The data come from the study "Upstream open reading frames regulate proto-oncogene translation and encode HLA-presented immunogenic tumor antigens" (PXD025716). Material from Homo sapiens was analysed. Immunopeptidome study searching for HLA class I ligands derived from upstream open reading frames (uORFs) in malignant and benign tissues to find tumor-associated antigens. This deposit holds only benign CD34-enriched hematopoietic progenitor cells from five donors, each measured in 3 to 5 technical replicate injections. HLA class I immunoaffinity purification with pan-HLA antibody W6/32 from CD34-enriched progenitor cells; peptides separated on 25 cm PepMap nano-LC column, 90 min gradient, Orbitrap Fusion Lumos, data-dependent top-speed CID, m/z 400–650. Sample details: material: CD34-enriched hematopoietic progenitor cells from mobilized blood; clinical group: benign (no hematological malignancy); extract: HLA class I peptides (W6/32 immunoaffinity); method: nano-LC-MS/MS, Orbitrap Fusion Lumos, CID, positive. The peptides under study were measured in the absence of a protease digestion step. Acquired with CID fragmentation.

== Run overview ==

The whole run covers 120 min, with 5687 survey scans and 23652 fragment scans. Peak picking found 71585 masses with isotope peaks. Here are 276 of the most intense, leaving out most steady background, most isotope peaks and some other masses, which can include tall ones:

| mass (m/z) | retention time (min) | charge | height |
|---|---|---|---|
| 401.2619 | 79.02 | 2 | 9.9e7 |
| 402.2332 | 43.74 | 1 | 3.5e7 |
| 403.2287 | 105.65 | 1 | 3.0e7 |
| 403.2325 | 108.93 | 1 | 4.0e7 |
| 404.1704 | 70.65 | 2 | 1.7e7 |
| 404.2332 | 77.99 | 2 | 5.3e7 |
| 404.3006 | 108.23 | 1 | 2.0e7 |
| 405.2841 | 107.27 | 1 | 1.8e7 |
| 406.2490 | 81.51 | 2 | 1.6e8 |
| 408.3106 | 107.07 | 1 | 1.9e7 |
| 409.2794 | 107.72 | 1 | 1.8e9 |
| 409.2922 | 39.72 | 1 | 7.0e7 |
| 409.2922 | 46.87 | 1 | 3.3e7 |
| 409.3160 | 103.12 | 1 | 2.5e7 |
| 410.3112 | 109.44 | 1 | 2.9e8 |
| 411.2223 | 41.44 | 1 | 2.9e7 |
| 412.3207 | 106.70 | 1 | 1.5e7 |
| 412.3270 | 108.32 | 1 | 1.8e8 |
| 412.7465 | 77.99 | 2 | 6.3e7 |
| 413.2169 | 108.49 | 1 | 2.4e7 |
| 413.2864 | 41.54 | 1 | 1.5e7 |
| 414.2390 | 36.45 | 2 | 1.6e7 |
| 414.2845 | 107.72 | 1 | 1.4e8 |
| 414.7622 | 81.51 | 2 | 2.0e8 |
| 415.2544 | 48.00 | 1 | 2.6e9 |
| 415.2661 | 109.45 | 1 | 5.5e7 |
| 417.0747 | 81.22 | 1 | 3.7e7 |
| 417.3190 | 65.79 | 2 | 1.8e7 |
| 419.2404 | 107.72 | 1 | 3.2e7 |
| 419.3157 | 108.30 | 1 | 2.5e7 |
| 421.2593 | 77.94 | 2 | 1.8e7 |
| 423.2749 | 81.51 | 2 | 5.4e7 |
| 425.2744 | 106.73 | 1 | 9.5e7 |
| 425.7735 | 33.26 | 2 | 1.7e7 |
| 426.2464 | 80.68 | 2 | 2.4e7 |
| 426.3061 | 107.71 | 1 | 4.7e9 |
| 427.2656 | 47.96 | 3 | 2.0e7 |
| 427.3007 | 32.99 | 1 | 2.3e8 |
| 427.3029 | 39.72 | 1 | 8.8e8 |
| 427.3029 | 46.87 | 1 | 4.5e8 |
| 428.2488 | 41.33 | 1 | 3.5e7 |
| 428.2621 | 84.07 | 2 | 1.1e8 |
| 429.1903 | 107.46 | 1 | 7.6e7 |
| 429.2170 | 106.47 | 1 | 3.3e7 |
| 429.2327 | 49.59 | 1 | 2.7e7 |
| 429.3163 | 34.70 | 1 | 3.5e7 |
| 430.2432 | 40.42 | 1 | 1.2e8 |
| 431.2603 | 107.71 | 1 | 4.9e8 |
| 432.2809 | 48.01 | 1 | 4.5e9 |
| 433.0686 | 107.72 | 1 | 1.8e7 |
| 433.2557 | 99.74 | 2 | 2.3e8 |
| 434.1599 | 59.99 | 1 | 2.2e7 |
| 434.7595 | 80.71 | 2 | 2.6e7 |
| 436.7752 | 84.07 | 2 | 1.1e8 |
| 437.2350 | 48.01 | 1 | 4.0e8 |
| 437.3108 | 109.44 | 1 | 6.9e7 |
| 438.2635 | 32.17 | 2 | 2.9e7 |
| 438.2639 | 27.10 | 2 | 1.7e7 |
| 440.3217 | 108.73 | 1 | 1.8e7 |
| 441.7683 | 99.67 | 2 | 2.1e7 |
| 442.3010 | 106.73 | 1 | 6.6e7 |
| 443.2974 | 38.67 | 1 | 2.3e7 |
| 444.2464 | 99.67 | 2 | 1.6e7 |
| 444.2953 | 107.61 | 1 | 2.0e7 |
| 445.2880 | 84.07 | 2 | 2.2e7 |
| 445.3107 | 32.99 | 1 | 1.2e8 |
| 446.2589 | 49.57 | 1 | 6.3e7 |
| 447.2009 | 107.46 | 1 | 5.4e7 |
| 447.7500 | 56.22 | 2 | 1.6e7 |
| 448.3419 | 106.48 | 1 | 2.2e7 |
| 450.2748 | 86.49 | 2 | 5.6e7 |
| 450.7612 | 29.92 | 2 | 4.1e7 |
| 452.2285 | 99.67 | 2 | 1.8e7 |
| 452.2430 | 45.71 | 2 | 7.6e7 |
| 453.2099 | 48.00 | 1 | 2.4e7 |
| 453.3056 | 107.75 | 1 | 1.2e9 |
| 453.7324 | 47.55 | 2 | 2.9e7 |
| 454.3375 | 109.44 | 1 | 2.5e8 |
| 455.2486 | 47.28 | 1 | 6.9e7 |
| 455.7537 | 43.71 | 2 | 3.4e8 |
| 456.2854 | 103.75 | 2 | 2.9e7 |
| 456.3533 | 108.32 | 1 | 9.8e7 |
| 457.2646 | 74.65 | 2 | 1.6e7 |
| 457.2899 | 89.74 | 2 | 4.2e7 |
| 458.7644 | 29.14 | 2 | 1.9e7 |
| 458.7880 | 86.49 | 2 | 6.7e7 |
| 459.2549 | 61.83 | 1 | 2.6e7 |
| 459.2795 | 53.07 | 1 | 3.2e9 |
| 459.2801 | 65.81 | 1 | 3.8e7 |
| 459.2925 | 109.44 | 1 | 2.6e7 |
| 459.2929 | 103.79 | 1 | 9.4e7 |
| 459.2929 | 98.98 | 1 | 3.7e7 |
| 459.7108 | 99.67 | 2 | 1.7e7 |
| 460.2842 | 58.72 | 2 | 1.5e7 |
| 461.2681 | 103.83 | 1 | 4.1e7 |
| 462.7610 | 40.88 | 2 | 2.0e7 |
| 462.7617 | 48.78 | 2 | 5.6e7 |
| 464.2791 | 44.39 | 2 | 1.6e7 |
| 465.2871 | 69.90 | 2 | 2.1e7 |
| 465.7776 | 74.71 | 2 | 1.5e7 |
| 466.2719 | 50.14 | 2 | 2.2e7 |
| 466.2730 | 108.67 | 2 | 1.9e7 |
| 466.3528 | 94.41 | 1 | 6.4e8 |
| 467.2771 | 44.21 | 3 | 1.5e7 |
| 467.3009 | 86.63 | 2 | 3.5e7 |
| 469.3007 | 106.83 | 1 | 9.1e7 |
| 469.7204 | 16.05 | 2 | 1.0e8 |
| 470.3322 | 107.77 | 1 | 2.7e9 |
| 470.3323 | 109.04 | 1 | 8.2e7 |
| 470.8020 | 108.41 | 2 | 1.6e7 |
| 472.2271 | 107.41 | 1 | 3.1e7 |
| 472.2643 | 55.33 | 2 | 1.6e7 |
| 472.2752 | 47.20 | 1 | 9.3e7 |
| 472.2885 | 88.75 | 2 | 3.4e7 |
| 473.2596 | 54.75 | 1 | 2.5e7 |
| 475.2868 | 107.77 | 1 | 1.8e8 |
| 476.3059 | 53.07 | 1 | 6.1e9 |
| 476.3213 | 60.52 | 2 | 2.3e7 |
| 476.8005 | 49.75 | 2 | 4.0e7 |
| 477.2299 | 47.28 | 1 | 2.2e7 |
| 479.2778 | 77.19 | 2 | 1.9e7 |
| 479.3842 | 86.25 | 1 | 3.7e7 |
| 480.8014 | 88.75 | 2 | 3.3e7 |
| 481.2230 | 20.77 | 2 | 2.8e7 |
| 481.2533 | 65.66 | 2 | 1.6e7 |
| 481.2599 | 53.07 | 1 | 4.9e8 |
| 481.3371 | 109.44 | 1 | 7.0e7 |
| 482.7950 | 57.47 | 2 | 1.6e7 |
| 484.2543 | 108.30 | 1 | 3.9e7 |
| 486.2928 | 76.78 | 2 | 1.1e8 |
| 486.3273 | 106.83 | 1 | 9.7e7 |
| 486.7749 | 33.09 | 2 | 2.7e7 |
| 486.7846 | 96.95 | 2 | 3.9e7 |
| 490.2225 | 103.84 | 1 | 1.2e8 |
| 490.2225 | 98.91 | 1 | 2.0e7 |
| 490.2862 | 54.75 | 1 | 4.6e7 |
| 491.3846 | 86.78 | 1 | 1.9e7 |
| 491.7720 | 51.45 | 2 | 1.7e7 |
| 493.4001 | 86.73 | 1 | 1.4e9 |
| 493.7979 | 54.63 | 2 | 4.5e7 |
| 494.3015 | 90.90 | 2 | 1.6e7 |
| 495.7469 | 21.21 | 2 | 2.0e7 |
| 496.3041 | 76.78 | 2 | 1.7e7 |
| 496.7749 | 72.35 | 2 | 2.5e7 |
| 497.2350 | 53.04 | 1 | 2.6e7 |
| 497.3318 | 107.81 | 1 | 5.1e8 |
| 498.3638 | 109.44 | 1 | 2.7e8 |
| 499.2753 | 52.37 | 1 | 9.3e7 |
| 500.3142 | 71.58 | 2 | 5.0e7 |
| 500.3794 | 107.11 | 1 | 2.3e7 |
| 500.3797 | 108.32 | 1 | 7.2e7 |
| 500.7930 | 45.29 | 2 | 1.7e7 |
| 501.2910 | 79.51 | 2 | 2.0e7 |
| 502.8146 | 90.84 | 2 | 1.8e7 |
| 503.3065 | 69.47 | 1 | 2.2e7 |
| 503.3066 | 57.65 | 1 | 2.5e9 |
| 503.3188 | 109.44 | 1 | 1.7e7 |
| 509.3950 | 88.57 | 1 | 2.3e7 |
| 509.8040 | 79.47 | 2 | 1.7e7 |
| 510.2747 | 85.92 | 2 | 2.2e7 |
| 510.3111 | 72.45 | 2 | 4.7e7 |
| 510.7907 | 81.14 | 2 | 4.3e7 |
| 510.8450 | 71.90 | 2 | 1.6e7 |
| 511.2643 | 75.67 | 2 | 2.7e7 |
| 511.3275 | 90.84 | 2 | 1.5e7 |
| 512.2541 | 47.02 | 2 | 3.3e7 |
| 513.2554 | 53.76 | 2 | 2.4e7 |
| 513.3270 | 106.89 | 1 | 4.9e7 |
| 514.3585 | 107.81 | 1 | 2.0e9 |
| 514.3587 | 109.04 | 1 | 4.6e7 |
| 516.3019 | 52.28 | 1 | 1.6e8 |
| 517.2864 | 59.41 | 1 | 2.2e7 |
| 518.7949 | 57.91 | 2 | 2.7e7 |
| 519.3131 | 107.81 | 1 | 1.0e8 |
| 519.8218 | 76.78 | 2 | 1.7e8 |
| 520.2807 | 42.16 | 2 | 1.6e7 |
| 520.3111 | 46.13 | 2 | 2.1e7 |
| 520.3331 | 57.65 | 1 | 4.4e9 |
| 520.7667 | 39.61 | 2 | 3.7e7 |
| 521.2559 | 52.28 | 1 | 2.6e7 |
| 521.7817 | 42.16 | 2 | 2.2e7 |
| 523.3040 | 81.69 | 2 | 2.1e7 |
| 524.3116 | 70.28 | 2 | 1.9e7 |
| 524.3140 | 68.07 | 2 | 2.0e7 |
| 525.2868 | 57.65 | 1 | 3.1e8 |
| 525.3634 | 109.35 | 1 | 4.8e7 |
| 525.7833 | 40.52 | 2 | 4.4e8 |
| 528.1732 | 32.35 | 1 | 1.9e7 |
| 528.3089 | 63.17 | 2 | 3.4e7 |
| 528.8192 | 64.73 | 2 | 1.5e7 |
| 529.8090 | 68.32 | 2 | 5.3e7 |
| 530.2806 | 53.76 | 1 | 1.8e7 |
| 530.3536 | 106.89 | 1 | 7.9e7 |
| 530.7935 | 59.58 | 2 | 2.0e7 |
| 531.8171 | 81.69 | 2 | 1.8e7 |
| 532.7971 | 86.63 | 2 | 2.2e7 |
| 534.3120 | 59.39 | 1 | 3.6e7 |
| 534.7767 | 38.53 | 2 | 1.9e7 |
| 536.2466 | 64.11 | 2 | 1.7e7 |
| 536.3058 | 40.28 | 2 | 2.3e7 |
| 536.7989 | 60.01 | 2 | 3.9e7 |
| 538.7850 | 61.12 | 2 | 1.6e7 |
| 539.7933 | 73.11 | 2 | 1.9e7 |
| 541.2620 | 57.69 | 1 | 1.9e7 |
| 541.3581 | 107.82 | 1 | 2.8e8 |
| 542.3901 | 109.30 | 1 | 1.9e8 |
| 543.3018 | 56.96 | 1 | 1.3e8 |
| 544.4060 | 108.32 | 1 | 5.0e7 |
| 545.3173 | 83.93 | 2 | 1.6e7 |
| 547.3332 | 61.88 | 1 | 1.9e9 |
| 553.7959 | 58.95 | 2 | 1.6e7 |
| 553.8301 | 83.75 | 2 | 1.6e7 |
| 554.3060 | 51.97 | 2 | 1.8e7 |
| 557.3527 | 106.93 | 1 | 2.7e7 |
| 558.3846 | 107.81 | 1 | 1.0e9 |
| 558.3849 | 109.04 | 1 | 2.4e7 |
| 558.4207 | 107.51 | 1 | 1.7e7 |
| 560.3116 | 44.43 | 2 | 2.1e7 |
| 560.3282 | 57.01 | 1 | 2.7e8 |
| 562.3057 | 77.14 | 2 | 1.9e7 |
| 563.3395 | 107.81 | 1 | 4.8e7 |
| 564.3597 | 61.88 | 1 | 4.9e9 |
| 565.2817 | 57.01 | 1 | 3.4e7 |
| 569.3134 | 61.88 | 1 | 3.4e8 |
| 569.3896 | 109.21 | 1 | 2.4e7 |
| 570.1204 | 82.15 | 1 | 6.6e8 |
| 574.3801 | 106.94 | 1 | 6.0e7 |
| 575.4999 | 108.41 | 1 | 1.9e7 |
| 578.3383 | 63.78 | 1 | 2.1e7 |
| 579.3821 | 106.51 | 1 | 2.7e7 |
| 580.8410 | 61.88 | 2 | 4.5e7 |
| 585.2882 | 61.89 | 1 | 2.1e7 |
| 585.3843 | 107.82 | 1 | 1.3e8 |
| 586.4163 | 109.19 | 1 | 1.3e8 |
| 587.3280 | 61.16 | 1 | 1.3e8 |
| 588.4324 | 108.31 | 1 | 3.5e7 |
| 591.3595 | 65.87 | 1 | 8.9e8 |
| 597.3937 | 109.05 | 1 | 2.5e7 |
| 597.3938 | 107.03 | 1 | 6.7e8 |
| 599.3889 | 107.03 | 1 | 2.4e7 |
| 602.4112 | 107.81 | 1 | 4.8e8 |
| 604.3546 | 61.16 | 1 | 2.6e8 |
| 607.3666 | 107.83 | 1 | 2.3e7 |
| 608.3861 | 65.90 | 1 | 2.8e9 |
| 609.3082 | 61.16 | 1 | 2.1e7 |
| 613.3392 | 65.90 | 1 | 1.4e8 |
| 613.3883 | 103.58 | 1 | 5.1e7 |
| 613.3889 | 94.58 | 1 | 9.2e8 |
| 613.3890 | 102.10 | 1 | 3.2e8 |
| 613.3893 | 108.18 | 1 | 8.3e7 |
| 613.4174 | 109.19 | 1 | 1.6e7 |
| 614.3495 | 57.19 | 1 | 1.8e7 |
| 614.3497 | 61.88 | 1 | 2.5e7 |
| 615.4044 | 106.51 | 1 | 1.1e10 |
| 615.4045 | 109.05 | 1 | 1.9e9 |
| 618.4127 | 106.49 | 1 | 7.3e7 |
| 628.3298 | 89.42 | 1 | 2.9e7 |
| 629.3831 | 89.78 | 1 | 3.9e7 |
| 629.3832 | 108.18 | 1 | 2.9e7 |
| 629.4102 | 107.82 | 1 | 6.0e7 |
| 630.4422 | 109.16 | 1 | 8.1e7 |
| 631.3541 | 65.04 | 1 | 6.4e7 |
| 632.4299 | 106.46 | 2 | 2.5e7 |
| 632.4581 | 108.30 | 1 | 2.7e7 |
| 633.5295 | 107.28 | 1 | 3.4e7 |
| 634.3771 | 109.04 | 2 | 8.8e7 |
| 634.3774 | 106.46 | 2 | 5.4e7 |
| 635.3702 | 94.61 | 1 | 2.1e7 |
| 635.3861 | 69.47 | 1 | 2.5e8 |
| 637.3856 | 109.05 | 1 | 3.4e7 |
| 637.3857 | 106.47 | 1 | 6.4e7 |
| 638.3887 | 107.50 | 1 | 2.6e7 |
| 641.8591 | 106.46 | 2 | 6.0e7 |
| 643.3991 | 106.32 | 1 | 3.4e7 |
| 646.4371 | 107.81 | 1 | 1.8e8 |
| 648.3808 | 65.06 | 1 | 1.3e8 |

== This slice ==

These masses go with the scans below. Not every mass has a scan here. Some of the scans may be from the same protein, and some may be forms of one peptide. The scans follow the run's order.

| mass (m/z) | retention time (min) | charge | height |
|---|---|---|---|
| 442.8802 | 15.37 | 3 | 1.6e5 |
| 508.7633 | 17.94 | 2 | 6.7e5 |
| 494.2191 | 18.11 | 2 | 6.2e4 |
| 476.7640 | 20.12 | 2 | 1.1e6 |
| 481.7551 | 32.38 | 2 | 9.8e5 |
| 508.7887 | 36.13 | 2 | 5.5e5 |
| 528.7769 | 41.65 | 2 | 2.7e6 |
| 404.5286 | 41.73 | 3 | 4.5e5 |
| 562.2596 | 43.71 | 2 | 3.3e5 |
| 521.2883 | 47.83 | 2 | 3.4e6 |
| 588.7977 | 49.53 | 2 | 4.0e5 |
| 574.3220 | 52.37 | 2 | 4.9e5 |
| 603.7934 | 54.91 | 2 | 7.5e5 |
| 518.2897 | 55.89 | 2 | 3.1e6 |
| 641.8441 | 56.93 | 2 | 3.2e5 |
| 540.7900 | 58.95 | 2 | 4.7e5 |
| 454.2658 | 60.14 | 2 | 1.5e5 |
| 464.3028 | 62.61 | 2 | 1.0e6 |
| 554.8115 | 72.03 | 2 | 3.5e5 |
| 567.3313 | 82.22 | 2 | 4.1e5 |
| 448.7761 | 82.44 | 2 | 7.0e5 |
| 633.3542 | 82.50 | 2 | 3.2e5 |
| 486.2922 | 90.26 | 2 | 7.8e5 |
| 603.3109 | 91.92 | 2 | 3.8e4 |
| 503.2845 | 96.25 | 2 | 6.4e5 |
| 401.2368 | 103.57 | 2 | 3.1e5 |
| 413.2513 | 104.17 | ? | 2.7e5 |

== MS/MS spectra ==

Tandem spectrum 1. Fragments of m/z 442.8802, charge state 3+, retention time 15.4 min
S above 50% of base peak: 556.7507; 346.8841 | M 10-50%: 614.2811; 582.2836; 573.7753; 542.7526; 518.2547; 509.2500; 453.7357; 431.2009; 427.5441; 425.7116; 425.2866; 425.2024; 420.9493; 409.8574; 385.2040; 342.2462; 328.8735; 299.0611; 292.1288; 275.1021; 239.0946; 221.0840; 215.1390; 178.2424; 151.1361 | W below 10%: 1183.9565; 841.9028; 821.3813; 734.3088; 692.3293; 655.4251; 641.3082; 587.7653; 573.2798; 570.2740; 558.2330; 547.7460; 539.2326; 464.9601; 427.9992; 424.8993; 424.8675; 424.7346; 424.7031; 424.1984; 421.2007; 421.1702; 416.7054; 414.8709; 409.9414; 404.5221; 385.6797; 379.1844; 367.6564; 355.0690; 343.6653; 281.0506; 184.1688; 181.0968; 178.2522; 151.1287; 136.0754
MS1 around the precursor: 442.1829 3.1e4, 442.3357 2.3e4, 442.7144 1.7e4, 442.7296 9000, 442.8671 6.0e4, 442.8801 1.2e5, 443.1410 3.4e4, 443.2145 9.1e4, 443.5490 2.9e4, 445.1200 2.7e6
Best match: YQEHKASMHPV (confident)
Assigned peaks: y2 = 215.1390, y5 = 570.2740, y6 = 641.3082, y7(2+) = 385.2040, y8(2+) = 453.7357, y9(2+) = 518.2547, y10(2+) = 582.2836, b2 = 292.1288, b3 = 421.1702, b4 = 558.2330, b5(2+) = 343.6653, b6(2+) = 379.1844, b9(2+) = 556.7507, y9-H2O(2+) = 509.2500, y10-H2O(2+) = 573.2798, y10-NH3(2+) = 573.7753, b2-NH3 = 275.1021, b9-H2O(2+) = 547.7460, immonium Y = 136.0754

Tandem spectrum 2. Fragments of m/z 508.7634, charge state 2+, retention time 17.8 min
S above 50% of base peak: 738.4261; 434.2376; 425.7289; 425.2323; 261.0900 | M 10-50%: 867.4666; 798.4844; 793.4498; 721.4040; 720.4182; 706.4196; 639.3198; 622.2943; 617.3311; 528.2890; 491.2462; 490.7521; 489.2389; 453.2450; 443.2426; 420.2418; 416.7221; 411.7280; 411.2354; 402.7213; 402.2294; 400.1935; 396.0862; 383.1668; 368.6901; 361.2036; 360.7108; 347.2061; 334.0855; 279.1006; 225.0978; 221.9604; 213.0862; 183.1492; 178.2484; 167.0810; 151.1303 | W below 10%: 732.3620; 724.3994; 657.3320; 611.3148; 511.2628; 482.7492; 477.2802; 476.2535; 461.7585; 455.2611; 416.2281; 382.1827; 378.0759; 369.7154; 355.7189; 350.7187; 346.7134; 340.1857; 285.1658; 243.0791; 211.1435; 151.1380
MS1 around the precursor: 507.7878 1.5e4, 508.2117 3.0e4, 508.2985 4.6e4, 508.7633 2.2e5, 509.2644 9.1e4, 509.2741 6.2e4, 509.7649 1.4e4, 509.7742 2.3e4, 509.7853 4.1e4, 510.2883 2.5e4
Best match: QRDKPIEM (confident)
Assigned peaks: y2 = 279.1006, y4 = 489.2389, y5 = 617.3311, y6 = 732.3620, b2 = 285.1658, b3 = 400.1935, b4 = 528.2890, b6 = 738.4261, b6(2+) = 369.7154, b7 = 867.4666, b7(2+) = 434.2376, y2-H2O = 261.0900, b3-H2O = 382.1827, b3-NH3 = 383.1668, b4-NH3 = 511.2628, b6-H2O = 720.4182, b6-NH3 = 721.4040, b6-H2O(2+) = 360.7108, b6-NH3(2+) = 361.2036, b7-H2O(2+) = 425.2323, b7-NH3(2+) = 425.7289, int. PI-CO = 183.1492, int. PI = 211.1435, int. PIE = 340.1857
Probably co-isolated: SHSSVILKM[+15.9949] (2+), giving b2 = 225.0978, b6 = 611.3148, y6 = 706.4196, b7 = 724.3994, y7 = 793.4498

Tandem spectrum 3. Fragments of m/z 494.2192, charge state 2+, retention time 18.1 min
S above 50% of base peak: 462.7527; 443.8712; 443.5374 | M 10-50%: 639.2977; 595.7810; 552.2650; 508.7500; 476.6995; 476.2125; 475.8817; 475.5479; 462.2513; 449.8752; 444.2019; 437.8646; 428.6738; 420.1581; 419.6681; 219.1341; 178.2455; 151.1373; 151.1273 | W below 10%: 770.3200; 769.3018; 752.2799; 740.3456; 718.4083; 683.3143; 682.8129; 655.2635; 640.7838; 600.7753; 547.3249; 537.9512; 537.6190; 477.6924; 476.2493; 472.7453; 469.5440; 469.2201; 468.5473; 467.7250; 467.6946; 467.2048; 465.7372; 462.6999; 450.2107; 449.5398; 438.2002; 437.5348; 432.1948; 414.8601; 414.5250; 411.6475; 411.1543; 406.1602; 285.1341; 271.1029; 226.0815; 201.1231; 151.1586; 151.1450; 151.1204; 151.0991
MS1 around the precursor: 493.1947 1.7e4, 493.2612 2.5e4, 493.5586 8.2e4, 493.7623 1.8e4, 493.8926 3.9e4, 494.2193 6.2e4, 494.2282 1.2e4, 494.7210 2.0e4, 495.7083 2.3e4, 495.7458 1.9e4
Best match: QHGNSMNSL (probable)
Assigned peaks: y2 = 219.1341, b6 = 655.2635, b7 = 769.3018, b8(2+) = 428.6738, y2-H2O = 201.1231, b4-NH3 = 420.1581, b7-NH3 = 752.2799, b8-H2O(2+) = 419.6681

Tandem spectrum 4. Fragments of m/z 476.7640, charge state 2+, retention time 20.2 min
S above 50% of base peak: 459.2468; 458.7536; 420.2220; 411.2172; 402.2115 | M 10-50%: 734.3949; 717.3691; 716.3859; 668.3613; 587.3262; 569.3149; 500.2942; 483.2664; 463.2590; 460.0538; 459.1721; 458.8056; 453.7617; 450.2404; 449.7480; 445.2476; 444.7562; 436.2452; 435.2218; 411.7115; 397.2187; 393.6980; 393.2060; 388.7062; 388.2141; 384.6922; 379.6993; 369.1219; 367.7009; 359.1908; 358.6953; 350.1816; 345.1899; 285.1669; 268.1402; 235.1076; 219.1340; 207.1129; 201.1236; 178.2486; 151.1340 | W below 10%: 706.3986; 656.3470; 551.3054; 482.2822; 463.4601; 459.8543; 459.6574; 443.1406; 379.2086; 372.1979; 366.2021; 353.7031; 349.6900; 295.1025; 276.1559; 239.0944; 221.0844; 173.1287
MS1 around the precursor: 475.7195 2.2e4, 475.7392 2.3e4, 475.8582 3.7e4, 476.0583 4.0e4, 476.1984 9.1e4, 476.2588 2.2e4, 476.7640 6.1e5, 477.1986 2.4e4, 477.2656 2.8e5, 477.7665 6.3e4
Best match: QRSKSFSL (confident)
Assigned peaks: y2 = 219.1340, y3 = 366.2021, y6 = 668.3613, b2 = 285.1669, b3 = 372.1979, b4 = 500.2942, b5 = 587.3262, b6 = 734.3949, b6(2+) = 367.7009, b7(2+) = 411.2172, y2-H2O = 201.1236, y4-H2O = 435.2218, b2-NH3 = 268.1402, b4-H2O = 482.2822, b4-NH3 = 483.2664, b5-H2O = 569.3149, b6-H2O = 716.3859, b6-NH3 = 717.3691, b6-H2O(2+) = 358.6953, b6-NH3(2+) = 359.1908, b7-H2O(2+) = 402.2115, a6 = 706.3986

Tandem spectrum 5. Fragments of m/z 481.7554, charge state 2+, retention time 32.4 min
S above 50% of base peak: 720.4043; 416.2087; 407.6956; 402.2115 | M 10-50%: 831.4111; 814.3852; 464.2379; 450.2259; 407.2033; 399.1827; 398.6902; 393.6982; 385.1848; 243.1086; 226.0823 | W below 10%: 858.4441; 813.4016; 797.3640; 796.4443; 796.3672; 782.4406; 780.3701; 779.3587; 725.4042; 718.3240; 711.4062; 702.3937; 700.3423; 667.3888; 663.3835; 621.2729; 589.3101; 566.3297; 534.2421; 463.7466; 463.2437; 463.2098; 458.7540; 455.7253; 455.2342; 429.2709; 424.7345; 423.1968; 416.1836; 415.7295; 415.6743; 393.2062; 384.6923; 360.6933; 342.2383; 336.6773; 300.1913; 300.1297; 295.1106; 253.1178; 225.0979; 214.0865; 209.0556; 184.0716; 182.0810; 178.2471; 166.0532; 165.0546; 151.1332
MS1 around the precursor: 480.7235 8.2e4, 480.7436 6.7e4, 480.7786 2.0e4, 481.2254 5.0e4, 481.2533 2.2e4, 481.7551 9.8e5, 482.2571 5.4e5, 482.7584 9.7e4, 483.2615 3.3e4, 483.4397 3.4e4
Best match: NQGPHSPIL (confident)
Assigned peaks: y3 = 342.2383, y4 = 429.2709, y5 = 566.3297, y6 = 663.3835, y7 = 720.4043, y8(2+) = 424.7345, b2 = 243.1086, b3 = 300.1297, b5 = 534.2421, b6 = 621.2729, b7 = 718.3240, b8 = 831.4111, b8(2+) = 416.2087, y7-H2O = 702.3937, y8-H2O(2+) = 415.7295, b2-H2O = 225.0979, b2-NH3 = 226.0823, b8-H2O = 813.4016, b8-NH3 = 814.3852, b8-H2O(2+) = 407.2033, b8-NH3(2+) = 407.6956

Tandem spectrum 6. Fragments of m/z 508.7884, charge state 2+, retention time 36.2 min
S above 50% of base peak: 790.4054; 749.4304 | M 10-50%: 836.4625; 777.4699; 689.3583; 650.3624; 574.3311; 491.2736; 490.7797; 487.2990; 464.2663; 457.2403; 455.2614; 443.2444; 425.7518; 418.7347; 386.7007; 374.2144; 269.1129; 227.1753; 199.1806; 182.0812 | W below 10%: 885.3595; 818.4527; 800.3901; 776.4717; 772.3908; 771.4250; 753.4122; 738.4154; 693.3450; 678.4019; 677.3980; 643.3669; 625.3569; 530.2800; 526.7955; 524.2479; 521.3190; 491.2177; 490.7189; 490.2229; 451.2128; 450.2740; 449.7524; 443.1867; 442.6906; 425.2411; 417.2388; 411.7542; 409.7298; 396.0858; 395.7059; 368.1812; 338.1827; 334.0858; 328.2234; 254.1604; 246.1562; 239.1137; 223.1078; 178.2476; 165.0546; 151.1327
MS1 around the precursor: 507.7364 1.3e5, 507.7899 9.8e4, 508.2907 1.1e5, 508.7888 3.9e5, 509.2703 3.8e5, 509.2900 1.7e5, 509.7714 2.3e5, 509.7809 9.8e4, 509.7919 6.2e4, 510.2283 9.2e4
Best match: ILTDSIQRA (confident)
Assigned peaks: y2 = 246.1562, y3 = 374.2144, y4 = 487.2990, y5 = 574.3311, y6 = 689.3583, y7 = 790.4054, y7(2+) = 395.7059, b2 = 227.1753, b3 = 328.2234, b5 = 530.2800, b6 = 643.3669, b7 = 771.4250, b8(2+) = 464.2663, y7-H2O = 772.3908, y7-H2O(2+) = 386.7007, b4-H2O = 425.2411, b6-H2O = 625.3569, b7-H2O = 753.4122, b8-H2O(2+) = 455.2614, a2 = 199.1806
Probably co-isolated: RPAPVEVSY (2+), giving y1 = 182.0812, b2 = 254.1604, y2 = 269.1129, y3 = 368.1812, b5 = 521.3190, b6 = 650.3624, y6 = 693.3450, b7 = 749.4304, b8 = 836.4625

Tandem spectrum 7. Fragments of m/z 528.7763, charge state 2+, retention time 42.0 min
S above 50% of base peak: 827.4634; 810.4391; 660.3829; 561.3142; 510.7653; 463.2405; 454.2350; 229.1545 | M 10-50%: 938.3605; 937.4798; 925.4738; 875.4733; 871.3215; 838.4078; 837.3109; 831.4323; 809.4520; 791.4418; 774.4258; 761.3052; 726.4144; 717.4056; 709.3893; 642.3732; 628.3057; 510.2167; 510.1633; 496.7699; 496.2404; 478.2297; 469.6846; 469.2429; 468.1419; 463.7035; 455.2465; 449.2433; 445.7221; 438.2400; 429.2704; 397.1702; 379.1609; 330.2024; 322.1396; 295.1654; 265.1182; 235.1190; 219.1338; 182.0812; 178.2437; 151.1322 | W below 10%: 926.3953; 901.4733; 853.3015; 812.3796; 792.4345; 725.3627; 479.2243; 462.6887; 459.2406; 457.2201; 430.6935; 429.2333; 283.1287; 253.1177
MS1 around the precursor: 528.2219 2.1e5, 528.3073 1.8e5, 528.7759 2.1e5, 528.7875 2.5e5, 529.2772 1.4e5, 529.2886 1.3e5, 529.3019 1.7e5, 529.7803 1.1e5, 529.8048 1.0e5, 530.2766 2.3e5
Best match: HPNLVVGGTY (confident)
Assigned peaks: y1 = 182.0812, y2 = 283.1287, y4 = 397.1702, y5 = 496.2404, b2 = 235.1190, b5 = 561.3142, b6 = 660.3829, b7 = 717.4056, b8 = 774.4258, b9 = 875.4733, b9(2+) = 438.2400, y2-H2O = 265.1182, y3-H2O = 322.1396, y4-H2O = 379.1609, y5-H2O = 478.2297, y9-H2O = 901.4733, b6-H2O = 642.3732, b9-H2O(2+) = 429.2333

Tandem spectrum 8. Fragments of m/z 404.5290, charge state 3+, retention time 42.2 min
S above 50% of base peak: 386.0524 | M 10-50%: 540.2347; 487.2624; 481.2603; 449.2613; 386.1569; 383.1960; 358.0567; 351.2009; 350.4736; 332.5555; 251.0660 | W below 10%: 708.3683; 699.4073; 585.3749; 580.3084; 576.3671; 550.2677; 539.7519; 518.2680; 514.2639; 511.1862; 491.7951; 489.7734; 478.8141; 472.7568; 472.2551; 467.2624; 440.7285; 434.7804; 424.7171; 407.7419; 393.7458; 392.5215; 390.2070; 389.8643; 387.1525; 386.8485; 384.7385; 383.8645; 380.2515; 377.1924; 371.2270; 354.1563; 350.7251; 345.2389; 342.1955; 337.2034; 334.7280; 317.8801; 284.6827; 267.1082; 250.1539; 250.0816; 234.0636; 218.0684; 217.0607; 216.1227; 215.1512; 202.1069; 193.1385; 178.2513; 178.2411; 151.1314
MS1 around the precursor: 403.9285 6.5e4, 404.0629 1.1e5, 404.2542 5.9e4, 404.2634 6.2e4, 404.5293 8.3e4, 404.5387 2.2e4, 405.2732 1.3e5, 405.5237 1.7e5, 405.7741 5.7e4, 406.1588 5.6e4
Best match: unknown

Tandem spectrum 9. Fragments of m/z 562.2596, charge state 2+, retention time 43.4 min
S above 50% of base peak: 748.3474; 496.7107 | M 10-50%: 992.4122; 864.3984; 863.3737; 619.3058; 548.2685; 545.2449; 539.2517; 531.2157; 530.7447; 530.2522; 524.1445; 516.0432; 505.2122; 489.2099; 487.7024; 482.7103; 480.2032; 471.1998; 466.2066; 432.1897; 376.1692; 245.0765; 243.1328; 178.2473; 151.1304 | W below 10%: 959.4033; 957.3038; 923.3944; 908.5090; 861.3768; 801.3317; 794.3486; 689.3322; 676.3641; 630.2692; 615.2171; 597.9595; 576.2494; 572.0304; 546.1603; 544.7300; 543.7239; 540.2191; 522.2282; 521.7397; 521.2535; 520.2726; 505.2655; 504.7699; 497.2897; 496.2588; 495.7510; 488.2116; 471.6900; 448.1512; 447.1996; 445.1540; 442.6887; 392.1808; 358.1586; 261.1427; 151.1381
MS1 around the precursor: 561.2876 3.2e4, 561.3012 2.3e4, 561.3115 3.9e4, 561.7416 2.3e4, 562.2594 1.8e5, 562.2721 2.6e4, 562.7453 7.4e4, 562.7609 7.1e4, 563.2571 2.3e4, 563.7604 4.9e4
Best match: M[+15.9949]RMLAEDEL (likely); else MRM[+15.9949]LAEDEL (unlikely)
Assigned peaks (first sequence): y2 = 261.1427, y3 = 376.1692, y4 = 505.2122, y5 = 576.2494, y6 = 689.3322, b4 = 548.2685, b5 = 619.3058, b6 = 748.3474, b7 = 863.3737, b7(2+) = 432.1897, b8 = 992.4122, b8(2+) = 496.7107, y2-H2O = 243.1328, y3-H2O = 358.1586, b4-H2O = 530.2522, b8-H2O(2+) = 487.7024, a4 = 520.2726, int. ED = 245.0765, int. AEDE = 445.1540

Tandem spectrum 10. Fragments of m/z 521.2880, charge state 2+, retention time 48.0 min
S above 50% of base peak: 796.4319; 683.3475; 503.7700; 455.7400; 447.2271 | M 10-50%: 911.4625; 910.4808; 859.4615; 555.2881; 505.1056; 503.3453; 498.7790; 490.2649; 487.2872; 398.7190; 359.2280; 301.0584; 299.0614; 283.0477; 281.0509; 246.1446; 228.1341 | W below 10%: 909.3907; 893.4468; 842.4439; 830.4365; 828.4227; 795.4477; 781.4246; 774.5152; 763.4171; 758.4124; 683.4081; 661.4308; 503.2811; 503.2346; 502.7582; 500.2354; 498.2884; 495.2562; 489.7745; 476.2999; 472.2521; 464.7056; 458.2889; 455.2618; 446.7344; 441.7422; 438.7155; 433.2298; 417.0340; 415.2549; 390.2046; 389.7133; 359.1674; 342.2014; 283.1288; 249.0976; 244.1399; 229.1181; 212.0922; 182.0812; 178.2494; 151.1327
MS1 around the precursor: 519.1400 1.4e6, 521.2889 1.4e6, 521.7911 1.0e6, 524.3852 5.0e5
Best match: SRDPVQLNL (confident)
Assigned peaks: y2 = 246.1446, y3 = 359.2280, y4 = 487.2872, y6 = 683.4081, b2 = 244.1399, b3 = 359.1674, b5 = 555.2881, b6 = 683.3475, b7 = 796.4319, b7(2+) = 398.7190, b8 = 910.4808, b8(2+) = 455.7400, y2-H2O = 228.1341, y2-NH3 = 229.1181, y3-NH3 = 342.2014, b7-H2O(2+) = 389.7133, b7-NH3(2+) = 390.2046, b8-NH3 = 893.4468, b8-H2O(2+) = 446.7344, b8-NH3(2+) = 447.2271, int. VQLN = 455.2618

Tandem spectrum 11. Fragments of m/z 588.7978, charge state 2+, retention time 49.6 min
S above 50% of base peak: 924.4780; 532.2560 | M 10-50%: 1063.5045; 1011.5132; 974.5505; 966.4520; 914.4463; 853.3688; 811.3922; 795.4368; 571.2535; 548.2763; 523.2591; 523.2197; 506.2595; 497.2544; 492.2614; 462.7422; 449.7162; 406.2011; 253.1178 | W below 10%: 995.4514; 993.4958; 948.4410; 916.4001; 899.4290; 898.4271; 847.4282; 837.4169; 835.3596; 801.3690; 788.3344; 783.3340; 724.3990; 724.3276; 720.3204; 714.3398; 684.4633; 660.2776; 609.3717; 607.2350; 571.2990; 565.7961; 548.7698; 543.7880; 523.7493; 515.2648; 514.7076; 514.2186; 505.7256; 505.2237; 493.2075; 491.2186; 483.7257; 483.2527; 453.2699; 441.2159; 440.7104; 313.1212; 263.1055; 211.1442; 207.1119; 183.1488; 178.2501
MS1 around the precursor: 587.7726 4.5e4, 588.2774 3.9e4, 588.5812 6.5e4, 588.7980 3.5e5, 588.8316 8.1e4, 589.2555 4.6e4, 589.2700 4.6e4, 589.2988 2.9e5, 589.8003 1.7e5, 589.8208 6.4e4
Best match: LPLERDAESF (confident)
Assigned peaks: y2 = 253.1178, y6 = 724.3276, y7 = 853.3688, y8 = 966.4520, y8(2+) = 483.7257, y9 = 1063.5045, y9(2+) = 532.2560, b2 = 211.1442, b4 = 453.2699, b5 = 609.3717, b6 = 724.3990, b7 = 795.4368, b8 = 924.4780, b8(2+) = 462.7422, b9 = 1011.5132, b9(2+) = 506.2595, y7-H2O = 835.3596, y8-H2O = 948.4410, b9-H2O = 993.4958, b9-H2O(2+) = 497.2544, a2 = 183.1488

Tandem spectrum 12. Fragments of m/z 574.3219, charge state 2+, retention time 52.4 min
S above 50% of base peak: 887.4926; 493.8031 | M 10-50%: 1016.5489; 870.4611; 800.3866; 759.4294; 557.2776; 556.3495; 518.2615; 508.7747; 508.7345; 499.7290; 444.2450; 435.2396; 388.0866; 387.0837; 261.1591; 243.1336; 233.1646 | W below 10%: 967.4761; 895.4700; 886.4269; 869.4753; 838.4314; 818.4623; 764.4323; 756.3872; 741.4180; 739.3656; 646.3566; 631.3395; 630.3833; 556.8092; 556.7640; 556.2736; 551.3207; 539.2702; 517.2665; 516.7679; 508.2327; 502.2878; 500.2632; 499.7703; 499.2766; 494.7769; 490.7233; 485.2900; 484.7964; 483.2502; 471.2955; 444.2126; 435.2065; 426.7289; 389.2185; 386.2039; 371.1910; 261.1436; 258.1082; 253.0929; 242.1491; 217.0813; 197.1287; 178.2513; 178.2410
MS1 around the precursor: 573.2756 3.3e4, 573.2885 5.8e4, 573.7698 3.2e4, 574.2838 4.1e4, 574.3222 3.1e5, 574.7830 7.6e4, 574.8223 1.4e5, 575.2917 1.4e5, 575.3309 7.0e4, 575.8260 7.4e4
Best match: FLQEKLQEI (confident)
Assigned peaks: y2 = 261.1436, y4 = 502.2878, y5 = 630.3833, b2 = 261.1591, b3 = 389.2185, b4 = 518.2615, b5 = 646.3566, b6 = 759.4294, b7 = 887.4926, b8 = 1016.5489, b8(2+) = 508.7747, y2-H2O = 243.1336, y3-H2O = 371.1910, b7-NH3 = 870.4611, b8-H2O(2+) = 499.7703, b8-NH3(2+) = 500.2632, a2 = 233.1646, int. LQ = 242.1491, int. QE = 258.1082, int. QEK = 386.2039

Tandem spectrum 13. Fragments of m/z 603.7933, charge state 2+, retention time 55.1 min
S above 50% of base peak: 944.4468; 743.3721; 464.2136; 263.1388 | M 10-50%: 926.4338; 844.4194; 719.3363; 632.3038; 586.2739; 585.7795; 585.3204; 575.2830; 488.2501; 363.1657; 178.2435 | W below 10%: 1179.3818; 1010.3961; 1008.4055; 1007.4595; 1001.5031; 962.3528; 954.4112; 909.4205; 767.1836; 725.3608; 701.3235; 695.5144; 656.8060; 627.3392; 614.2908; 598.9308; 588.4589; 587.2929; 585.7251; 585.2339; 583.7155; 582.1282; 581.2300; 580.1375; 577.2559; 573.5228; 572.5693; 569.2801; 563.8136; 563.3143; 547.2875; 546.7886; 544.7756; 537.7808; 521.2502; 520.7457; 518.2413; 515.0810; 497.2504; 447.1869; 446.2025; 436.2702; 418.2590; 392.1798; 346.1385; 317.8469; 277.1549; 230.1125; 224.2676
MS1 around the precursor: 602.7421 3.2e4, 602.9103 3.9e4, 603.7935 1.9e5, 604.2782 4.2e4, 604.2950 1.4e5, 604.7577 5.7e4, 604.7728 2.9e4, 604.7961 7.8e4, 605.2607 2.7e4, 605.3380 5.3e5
Best match: QAYTPASPQPF (confident)
Assigned peaks: y2 = 263.1388, y4 = 488.2501, y5 = 575.2830, y7 = 743.3721, y8 = 844.4194, b3 = 363.1657, b4 = 464.2136, b6 = 632.3038, b7 = 719.3363, b9 = 944.4468, y7-H2O = 725.3608, b3-NH3 = 346.1385, b4-H2O = 446.2025, b4-NH3 = 447.1869, b6-H2O = 614.2908, b7-H2O = 701.3235, b9-H2O = 926.4338

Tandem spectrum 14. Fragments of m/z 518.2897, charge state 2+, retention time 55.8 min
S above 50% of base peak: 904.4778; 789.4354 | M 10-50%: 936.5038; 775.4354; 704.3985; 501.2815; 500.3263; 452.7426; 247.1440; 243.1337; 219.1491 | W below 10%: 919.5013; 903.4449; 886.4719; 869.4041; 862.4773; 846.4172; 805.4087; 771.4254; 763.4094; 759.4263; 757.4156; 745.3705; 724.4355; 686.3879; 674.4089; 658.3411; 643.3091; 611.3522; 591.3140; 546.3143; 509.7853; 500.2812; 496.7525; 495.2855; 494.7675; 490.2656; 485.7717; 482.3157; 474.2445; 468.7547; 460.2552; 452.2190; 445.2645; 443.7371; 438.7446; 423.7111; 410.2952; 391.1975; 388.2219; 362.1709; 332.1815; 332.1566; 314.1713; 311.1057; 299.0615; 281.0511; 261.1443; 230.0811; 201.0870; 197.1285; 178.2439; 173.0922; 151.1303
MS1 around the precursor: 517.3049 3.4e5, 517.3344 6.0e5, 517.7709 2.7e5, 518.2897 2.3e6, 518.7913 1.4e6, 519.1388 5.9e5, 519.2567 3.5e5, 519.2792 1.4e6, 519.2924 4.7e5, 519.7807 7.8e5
Best match: VFDKTLAEL (confident)
Assigned peaks: y2 = 261.1443, y3 = 332.1815, y4 = 445.2645, y5 = 546.3143, y6 = 674.4089, y7 = 789.4354, y8 = 936.5038, y8(2+) = 468.7547, b2 = 247.1440, b3 = 362.1709, b4 = 490.2656, b5 = 591.3140, b6 = 704.3985, b7 = 775.4354, b7(2+) = 388.2219, b8 = 904.4778, b8(2+) = 452.7426, y2-H2O = 243.1337, y3-H2O = 314.1713, y7-H2O = 771.4254, b6-H2O = 686.3879, b8-H2O = 886.4719, b8-H2O(2+) = 443.7371, a2 = 219.1491, int. AE-CO = 173.0922, int. AE = 201.0870, int. FDK = 391.1975

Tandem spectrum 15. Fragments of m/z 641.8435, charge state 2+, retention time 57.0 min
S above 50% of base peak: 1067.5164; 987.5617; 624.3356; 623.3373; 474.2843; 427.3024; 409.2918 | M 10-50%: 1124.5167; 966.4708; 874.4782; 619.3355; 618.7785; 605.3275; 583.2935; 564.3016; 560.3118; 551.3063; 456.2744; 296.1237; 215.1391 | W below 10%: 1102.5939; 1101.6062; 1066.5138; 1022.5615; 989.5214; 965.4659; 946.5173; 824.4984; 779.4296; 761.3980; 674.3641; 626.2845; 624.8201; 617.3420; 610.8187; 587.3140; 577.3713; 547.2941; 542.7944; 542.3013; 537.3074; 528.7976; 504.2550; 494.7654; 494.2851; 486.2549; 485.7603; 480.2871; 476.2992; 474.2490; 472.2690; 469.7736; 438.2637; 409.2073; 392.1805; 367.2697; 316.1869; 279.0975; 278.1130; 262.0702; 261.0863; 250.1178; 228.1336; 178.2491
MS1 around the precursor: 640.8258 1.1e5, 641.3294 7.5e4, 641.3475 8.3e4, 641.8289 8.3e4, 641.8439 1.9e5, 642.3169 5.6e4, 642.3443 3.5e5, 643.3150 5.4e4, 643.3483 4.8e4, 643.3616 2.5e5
Best match: YPSRIGSIINY (confident)
Assigned peaks: y2 = 296.1237, y3 = 409.2073, y7 = 779.4296, y9 = 1022.5615, y10(2+) = 560.3118, b4 = 504.2550, b5 = 617.3420, b6 = 674.3641, b7 = 761.3980, b8 = 874.4782, b9 = 987.5617, b9(2+) = 494.2851, b10 = 1101.6062, b10(2+) = 551.3063, y2-H2O = 278.1130, y2-NH3 = 279.0975, y3-NH3 = 392.1805, y10-NH3 = 1102.5939, b10-H2O(2+) = 542.3013, b10-NH3(2+) = 542.7944

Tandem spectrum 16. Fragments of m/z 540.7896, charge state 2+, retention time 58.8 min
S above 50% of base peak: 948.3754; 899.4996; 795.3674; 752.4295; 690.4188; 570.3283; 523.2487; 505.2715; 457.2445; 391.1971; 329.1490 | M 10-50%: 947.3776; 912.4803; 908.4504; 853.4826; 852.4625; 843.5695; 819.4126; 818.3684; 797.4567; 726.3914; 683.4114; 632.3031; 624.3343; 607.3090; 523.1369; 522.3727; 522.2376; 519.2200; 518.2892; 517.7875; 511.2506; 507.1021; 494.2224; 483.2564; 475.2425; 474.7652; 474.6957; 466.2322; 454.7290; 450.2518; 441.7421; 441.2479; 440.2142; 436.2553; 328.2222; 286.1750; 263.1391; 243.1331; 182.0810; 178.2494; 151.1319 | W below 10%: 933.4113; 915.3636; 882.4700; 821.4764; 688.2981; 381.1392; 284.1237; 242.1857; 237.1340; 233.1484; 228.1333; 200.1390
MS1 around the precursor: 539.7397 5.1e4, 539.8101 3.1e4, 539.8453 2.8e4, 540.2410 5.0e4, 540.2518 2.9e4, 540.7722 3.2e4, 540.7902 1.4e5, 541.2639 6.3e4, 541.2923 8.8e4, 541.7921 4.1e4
Best match: APDNIIKFY (confident)
Assigned peaks: y1 = 182.0810, y2 = 329.1490, y3 = 457.2445, y4 = 570.3283, y5 = 683.4114, y6 = 797.4567, y7 = 912.4803, y8(2+) = 505.2715, b3 = 284.1237, b5 = 511.2506, b6 = 624.3343, b7 = 752.4295, b8 = 899.4996, b8(2+) = 450.2518, y3-NH3 = 440.2142, b4-NH3 = 381.1392, b5-NH3 = 494.2224, b6-NH3 = 607.3090, b8-NH3 = 882.4700, b8-H2O(2+) = 441.2479, b8-NH3(2+) = 441.7421, a5 = 483.2564, int. NI-CO = 200.1390, int. NI = 228.1333, int. IK = 242.1857

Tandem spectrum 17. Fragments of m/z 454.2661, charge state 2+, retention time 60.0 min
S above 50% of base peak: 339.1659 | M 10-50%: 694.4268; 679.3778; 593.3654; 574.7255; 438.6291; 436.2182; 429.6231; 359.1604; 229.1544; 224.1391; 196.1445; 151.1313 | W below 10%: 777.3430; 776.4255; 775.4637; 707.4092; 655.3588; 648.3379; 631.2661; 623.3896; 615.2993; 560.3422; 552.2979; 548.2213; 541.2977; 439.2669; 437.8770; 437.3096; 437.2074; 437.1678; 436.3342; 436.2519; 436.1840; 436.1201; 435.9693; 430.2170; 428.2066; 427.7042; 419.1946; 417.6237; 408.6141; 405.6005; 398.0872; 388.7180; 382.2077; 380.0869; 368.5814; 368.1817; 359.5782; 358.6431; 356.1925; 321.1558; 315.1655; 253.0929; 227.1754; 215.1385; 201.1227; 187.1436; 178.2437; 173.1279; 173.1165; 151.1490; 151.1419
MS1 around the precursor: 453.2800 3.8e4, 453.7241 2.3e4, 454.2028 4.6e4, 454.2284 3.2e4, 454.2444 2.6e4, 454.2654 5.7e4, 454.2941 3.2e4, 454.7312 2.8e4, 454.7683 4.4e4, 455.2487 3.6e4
Best match: SQVPAPVPL (likely)
Assigned peaks: y2 = 229.1544, y6 = 593.3654, b3 = 315.1655, b7 = 679.3778, b8 = 776.4255

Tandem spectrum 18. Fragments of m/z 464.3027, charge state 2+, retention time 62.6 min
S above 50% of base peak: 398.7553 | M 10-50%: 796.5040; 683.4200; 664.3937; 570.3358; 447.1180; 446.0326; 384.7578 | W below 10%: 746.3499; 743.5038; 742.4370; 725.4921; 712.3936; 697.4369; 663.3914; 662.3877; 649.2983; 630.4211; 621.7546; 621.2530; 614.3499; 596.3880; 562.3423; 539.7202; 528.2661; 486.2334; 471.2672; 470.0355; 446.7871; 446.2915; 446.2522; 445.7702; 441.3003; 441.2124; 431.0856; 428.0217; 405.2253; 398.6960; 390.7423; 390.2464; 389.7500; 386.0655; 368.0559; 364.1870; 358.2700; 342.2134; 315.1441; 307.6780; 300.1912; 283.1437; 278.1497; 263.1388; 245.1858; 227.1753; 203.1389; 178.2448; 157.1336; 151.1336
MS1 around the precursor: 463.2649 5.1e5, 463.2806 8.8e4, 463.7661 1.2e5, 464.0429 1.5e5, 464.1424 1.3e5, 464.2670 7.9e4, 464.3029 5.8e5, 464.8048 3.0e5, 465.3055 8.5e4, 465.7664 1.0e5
Best match: GERKVLII (possible); else NRSIVLLL (unlikely)
Assigned peaks (first sequence): y2 = 245.1858, y3 = 358.2700, b4 = 471.2672, b5 = 570.3358, b6 = 683.4200, b6(2+) = 342.2134, b7 = 796.5040, b7(2+) = 398.7553, y2-H2O = 227.1753, b7-H2O(2+) = 389.7500, b7-NH3(2+) = 390.2464

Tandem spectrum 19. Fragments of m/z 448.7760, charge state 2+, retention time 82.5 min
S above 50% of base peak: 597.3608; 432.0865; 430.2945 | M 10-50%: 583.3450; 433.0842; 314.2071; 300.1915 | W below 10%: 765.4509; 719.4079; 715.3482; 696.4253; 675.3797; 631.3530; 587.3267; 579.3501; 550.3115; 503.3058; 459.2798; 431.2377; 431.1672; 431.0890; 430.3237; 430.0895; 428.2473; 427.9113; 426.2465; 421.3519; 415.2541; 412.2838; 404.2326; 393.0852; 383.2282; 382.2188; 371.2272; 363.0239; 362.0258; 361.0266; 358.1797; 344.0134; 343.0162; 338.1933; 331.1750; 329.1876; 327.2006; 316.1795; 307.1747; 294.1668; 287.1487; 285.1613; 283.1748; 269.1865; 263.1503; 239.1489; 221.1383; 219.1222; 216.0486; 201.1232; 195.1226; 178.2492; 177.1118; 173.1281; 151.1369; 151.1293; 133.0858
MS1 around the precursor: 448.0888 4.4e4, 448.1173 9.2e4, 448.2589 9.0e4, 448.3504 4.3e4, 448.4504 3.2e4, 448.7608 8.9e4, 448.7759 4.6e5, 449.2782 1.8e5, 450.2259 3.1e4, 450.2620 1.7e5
Best match: ISLPPGLSI (possible); else TVVAPPTVI (unlikely); else SLVSIPPAL (unlikely)
Assigned peaks (first sequence): y6 = 583.3450, y7 = 696.4253, b2 = 201.1232, b3 = 314.2071, b8 = 765.4509, y4-H2O = 371.2272, a2 = 173.1281

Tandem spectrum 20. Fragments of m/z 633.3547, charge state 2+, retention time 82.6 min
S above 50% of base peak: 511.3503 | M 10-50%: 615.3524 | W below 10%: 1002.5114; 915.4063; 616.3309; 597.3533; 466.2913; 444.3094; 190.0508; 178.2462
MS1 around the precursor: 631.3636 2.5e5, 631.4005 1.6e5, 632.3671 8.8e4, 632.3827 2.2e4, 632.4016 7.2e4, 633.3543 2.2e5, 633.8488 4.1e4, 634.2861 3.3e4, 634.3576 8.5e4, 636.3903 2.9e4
Best match: no reliable match

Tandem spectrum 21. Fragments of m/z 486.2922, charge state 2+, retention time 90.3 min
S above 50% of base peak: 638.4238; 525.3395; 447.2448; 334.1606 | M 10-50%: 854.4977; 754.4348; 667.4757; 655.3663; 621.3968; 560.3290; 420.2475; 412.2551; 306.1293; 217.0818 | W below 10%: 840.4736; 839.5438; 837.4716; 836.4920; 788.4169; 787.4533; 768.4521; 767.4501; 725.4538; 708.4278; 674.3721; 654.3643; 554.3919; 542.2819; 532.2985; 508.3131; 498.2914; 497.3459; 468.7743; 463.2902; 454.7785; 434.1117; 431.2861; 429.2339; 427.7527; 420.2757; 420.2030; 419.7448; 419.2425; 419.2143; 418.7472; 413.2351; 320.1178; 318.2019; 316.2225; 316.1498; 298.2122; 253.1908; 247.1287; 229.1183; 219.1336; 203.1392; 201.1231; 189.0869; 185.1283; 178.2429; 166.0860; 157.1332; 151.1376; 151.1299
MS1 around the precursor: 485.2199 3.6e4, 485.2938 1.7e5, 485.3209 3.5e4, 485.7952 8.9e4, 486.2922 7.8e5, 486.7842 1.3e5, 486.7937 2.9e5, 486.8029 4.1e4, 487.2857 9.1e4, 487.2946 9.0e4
Best match: ALLNILSEV (confident)
Assigned peaks: y2 = 247.1287, y3 = 334.1606, y4 = 447.2448, y5 = 560.3290, y6 = 674.3721, y7 = 787.4533, b2 = 185.1283, b3 = 298.2122, b4 = 412.2551, b5 = 525.3395, b6 = 638.4238, b7 = 725.4538, b8 = 854.4977, y2-H2O = 229.1183, y3-H2O = 316.1498, y4-H2O = 429.2339, b5-NH3 = 508.3131, b6-NH3 = 621.3968, b7-NH3 = 708.4278, b8-H2O = 836.4920, b8-NH3 = 837.4716, a2 = 157.1332, a5 = 497.3459, int. SE-CO = 189.0869, int. LS = 201.1231, int. SE = 217.0818

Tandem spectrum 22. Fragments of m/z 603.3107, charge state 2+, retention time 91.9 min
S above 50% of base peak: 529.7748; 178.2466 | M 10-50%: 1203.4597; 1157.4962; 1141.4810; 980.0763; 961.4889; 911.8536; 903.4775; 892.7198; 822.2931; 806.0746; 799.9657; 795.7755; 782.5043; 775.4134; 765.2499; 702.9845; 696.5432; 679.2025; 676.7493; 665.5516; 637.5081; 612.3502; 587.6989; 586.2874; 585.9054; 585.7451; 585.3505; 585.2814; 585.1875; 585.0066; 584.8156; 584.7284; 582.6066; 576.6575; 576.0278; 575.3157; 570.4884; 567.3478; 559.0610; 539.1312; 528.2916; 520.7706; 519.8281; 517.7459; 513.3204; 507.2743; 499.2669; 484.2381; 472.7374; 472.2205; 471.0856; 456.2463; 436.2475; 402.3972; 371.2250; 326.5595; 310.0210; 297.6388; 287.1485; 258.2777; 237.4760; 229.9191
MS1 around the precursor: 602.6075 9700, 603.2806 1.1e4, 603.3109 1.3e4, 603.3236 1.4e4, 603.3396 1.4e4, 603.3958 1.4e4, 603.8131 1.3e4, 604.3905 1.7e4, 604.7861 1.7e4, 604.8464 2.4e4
Best match: FPWYLPVHF (confident)
Assigned peaks: y4 = 499.2669, y5 = 612.3502, y6 = 775.4134, y7 = 961.4889, y8(2+) = 529.7748, b7 = 903.4775, b8(2+) = 520.7706

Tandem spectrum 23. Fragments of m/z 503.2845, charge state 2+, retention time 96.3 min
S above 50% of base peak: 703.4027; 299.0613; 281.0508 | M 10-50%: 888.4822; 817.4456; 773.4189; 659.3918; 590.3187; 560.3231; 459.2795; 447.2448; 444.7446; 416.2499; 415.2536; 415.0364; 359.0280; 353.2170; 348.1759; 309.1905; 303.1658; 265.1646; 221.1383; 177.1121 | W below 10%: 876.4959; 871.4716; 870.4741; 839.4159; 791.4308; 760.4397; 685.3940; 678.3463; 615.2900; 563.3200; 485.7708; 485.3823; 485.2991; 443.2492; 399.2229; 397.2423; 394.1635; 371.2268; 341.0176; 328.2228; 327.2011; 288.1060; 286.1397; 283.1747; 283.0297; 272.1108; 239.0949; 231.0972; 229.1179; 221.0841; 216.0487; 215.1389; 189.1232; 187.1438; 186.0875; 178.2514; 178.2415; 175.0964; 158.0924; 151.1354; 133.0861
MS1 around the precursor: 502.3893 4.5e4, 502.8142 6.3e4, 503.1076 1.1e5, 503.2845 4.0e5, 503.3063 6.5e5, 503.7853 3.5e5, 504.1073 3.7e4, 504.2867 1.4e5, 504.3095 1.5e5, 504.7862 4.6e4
Best match: TLLDFINAV (confident)
Assigned peaks: y2 = 189.1232, y3 = 303.1658, y4 = 416.2499, y5 = 563.3200, y6 = 678.3463, y7 = 791.4308, b2 = 215.1389, b3 = 328.2228, b4 = 443.2492, b5 = 590.3187, b6 = 703.4027, b7 = 817.4456, b8 = 888.4822, y3-NH3 = 286.1397, y4-NH3 = 399.2229, y7-H2O = 773.4189, b6-H2O = 685.3940, b8-H2O = 870.4741, a2 = 187.1438, a4 = 415.2536, b8-H2O iso1 = 871.4716

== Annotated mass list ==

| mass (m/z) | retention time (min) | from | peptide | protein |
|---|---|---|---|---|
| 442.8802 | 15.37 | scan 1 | YQEHKASMHPV | LTA4H |
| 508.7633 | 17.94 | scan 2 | QRDKPIEM | ARMC8 |
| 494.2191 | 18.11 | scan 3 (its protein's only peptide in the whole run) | QHGNSMNSL | PEX3 (rests on one peptide) |
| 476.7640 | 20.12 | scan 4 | QRSKSFSL | LIMD2 |
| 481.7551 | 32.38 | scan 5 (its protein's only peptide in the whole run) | NQGPHSPIL | CCDC134 (rests on one peptide) |
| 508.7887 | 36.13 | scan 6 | ILTDSIQRA | ERMP1 |
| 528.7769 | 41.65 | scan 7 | HPNLVVGGTY | DYNC1I2 (or a close relative) |
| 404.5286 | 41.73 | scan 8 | unknown | - |
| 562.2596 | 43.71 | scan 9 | M[+15.9949]RMLAEDEL (site uncertain) | ARF3 (or a close relative) |
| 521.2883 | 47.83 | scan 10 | SRDPVQLNL | TLN1 (or a close relative) |
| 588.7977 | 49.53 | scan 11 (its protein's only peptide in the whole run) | LPLERDAESF | CDC25B (rests on one peptide) |
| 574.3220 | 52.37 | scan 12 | FLQEKLQEI | ARID4A |
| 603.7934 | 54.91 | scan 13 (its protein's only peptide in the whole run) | QAYTPASPQPF | YIPF5 (rests on one peptide) |
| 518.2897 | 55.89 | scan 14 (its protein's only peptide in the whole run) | VFDKTLAEL | ATF7IP (rests on one peptide) |
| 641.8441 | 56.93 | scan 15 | YPSRIGSIINY | ERMP1 |
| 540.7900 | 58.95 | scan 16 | APDNIIKFY | GON4L (or a close relative) |
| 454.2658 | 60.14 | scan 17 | SQVPAPVPL (uncertain) | SRRM2, if the peptide is right |
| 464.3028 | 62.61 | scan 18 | GERKVLII (uncertain) | - |
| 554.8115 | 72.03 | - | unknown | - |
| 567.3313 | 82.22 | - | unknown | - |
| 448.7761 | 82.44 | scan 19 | ISLPPGLSI (only a guess) | - |
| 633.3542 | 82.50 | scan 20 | unknown | - |
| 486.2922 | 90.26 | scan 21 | ALLNILSEV | UBA6 |
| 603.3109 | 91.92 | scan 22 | FPWYLPVHF | ERMP1 |
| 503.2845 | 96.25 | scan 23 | TLLDFINAV | UBA6 |
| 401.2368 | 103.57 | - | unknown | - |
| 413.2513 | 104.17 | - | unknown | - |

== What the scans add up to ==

- Scans 6, 15 and 22: 3 peptides of Endoplasmic reticulum metallopeptidase 1 (ERMP1, Q7Z2K6). These scans cover residues 363-371, 412-422 and 746-754 of its 904 residues.
- Scans 21 and 23: 2 peptides of Ubiquitin-like modifier-activating enzyme 6 (UBA6, A0AVT1). These scans cover residues 782-790 and 967-975 of its 1052 residues.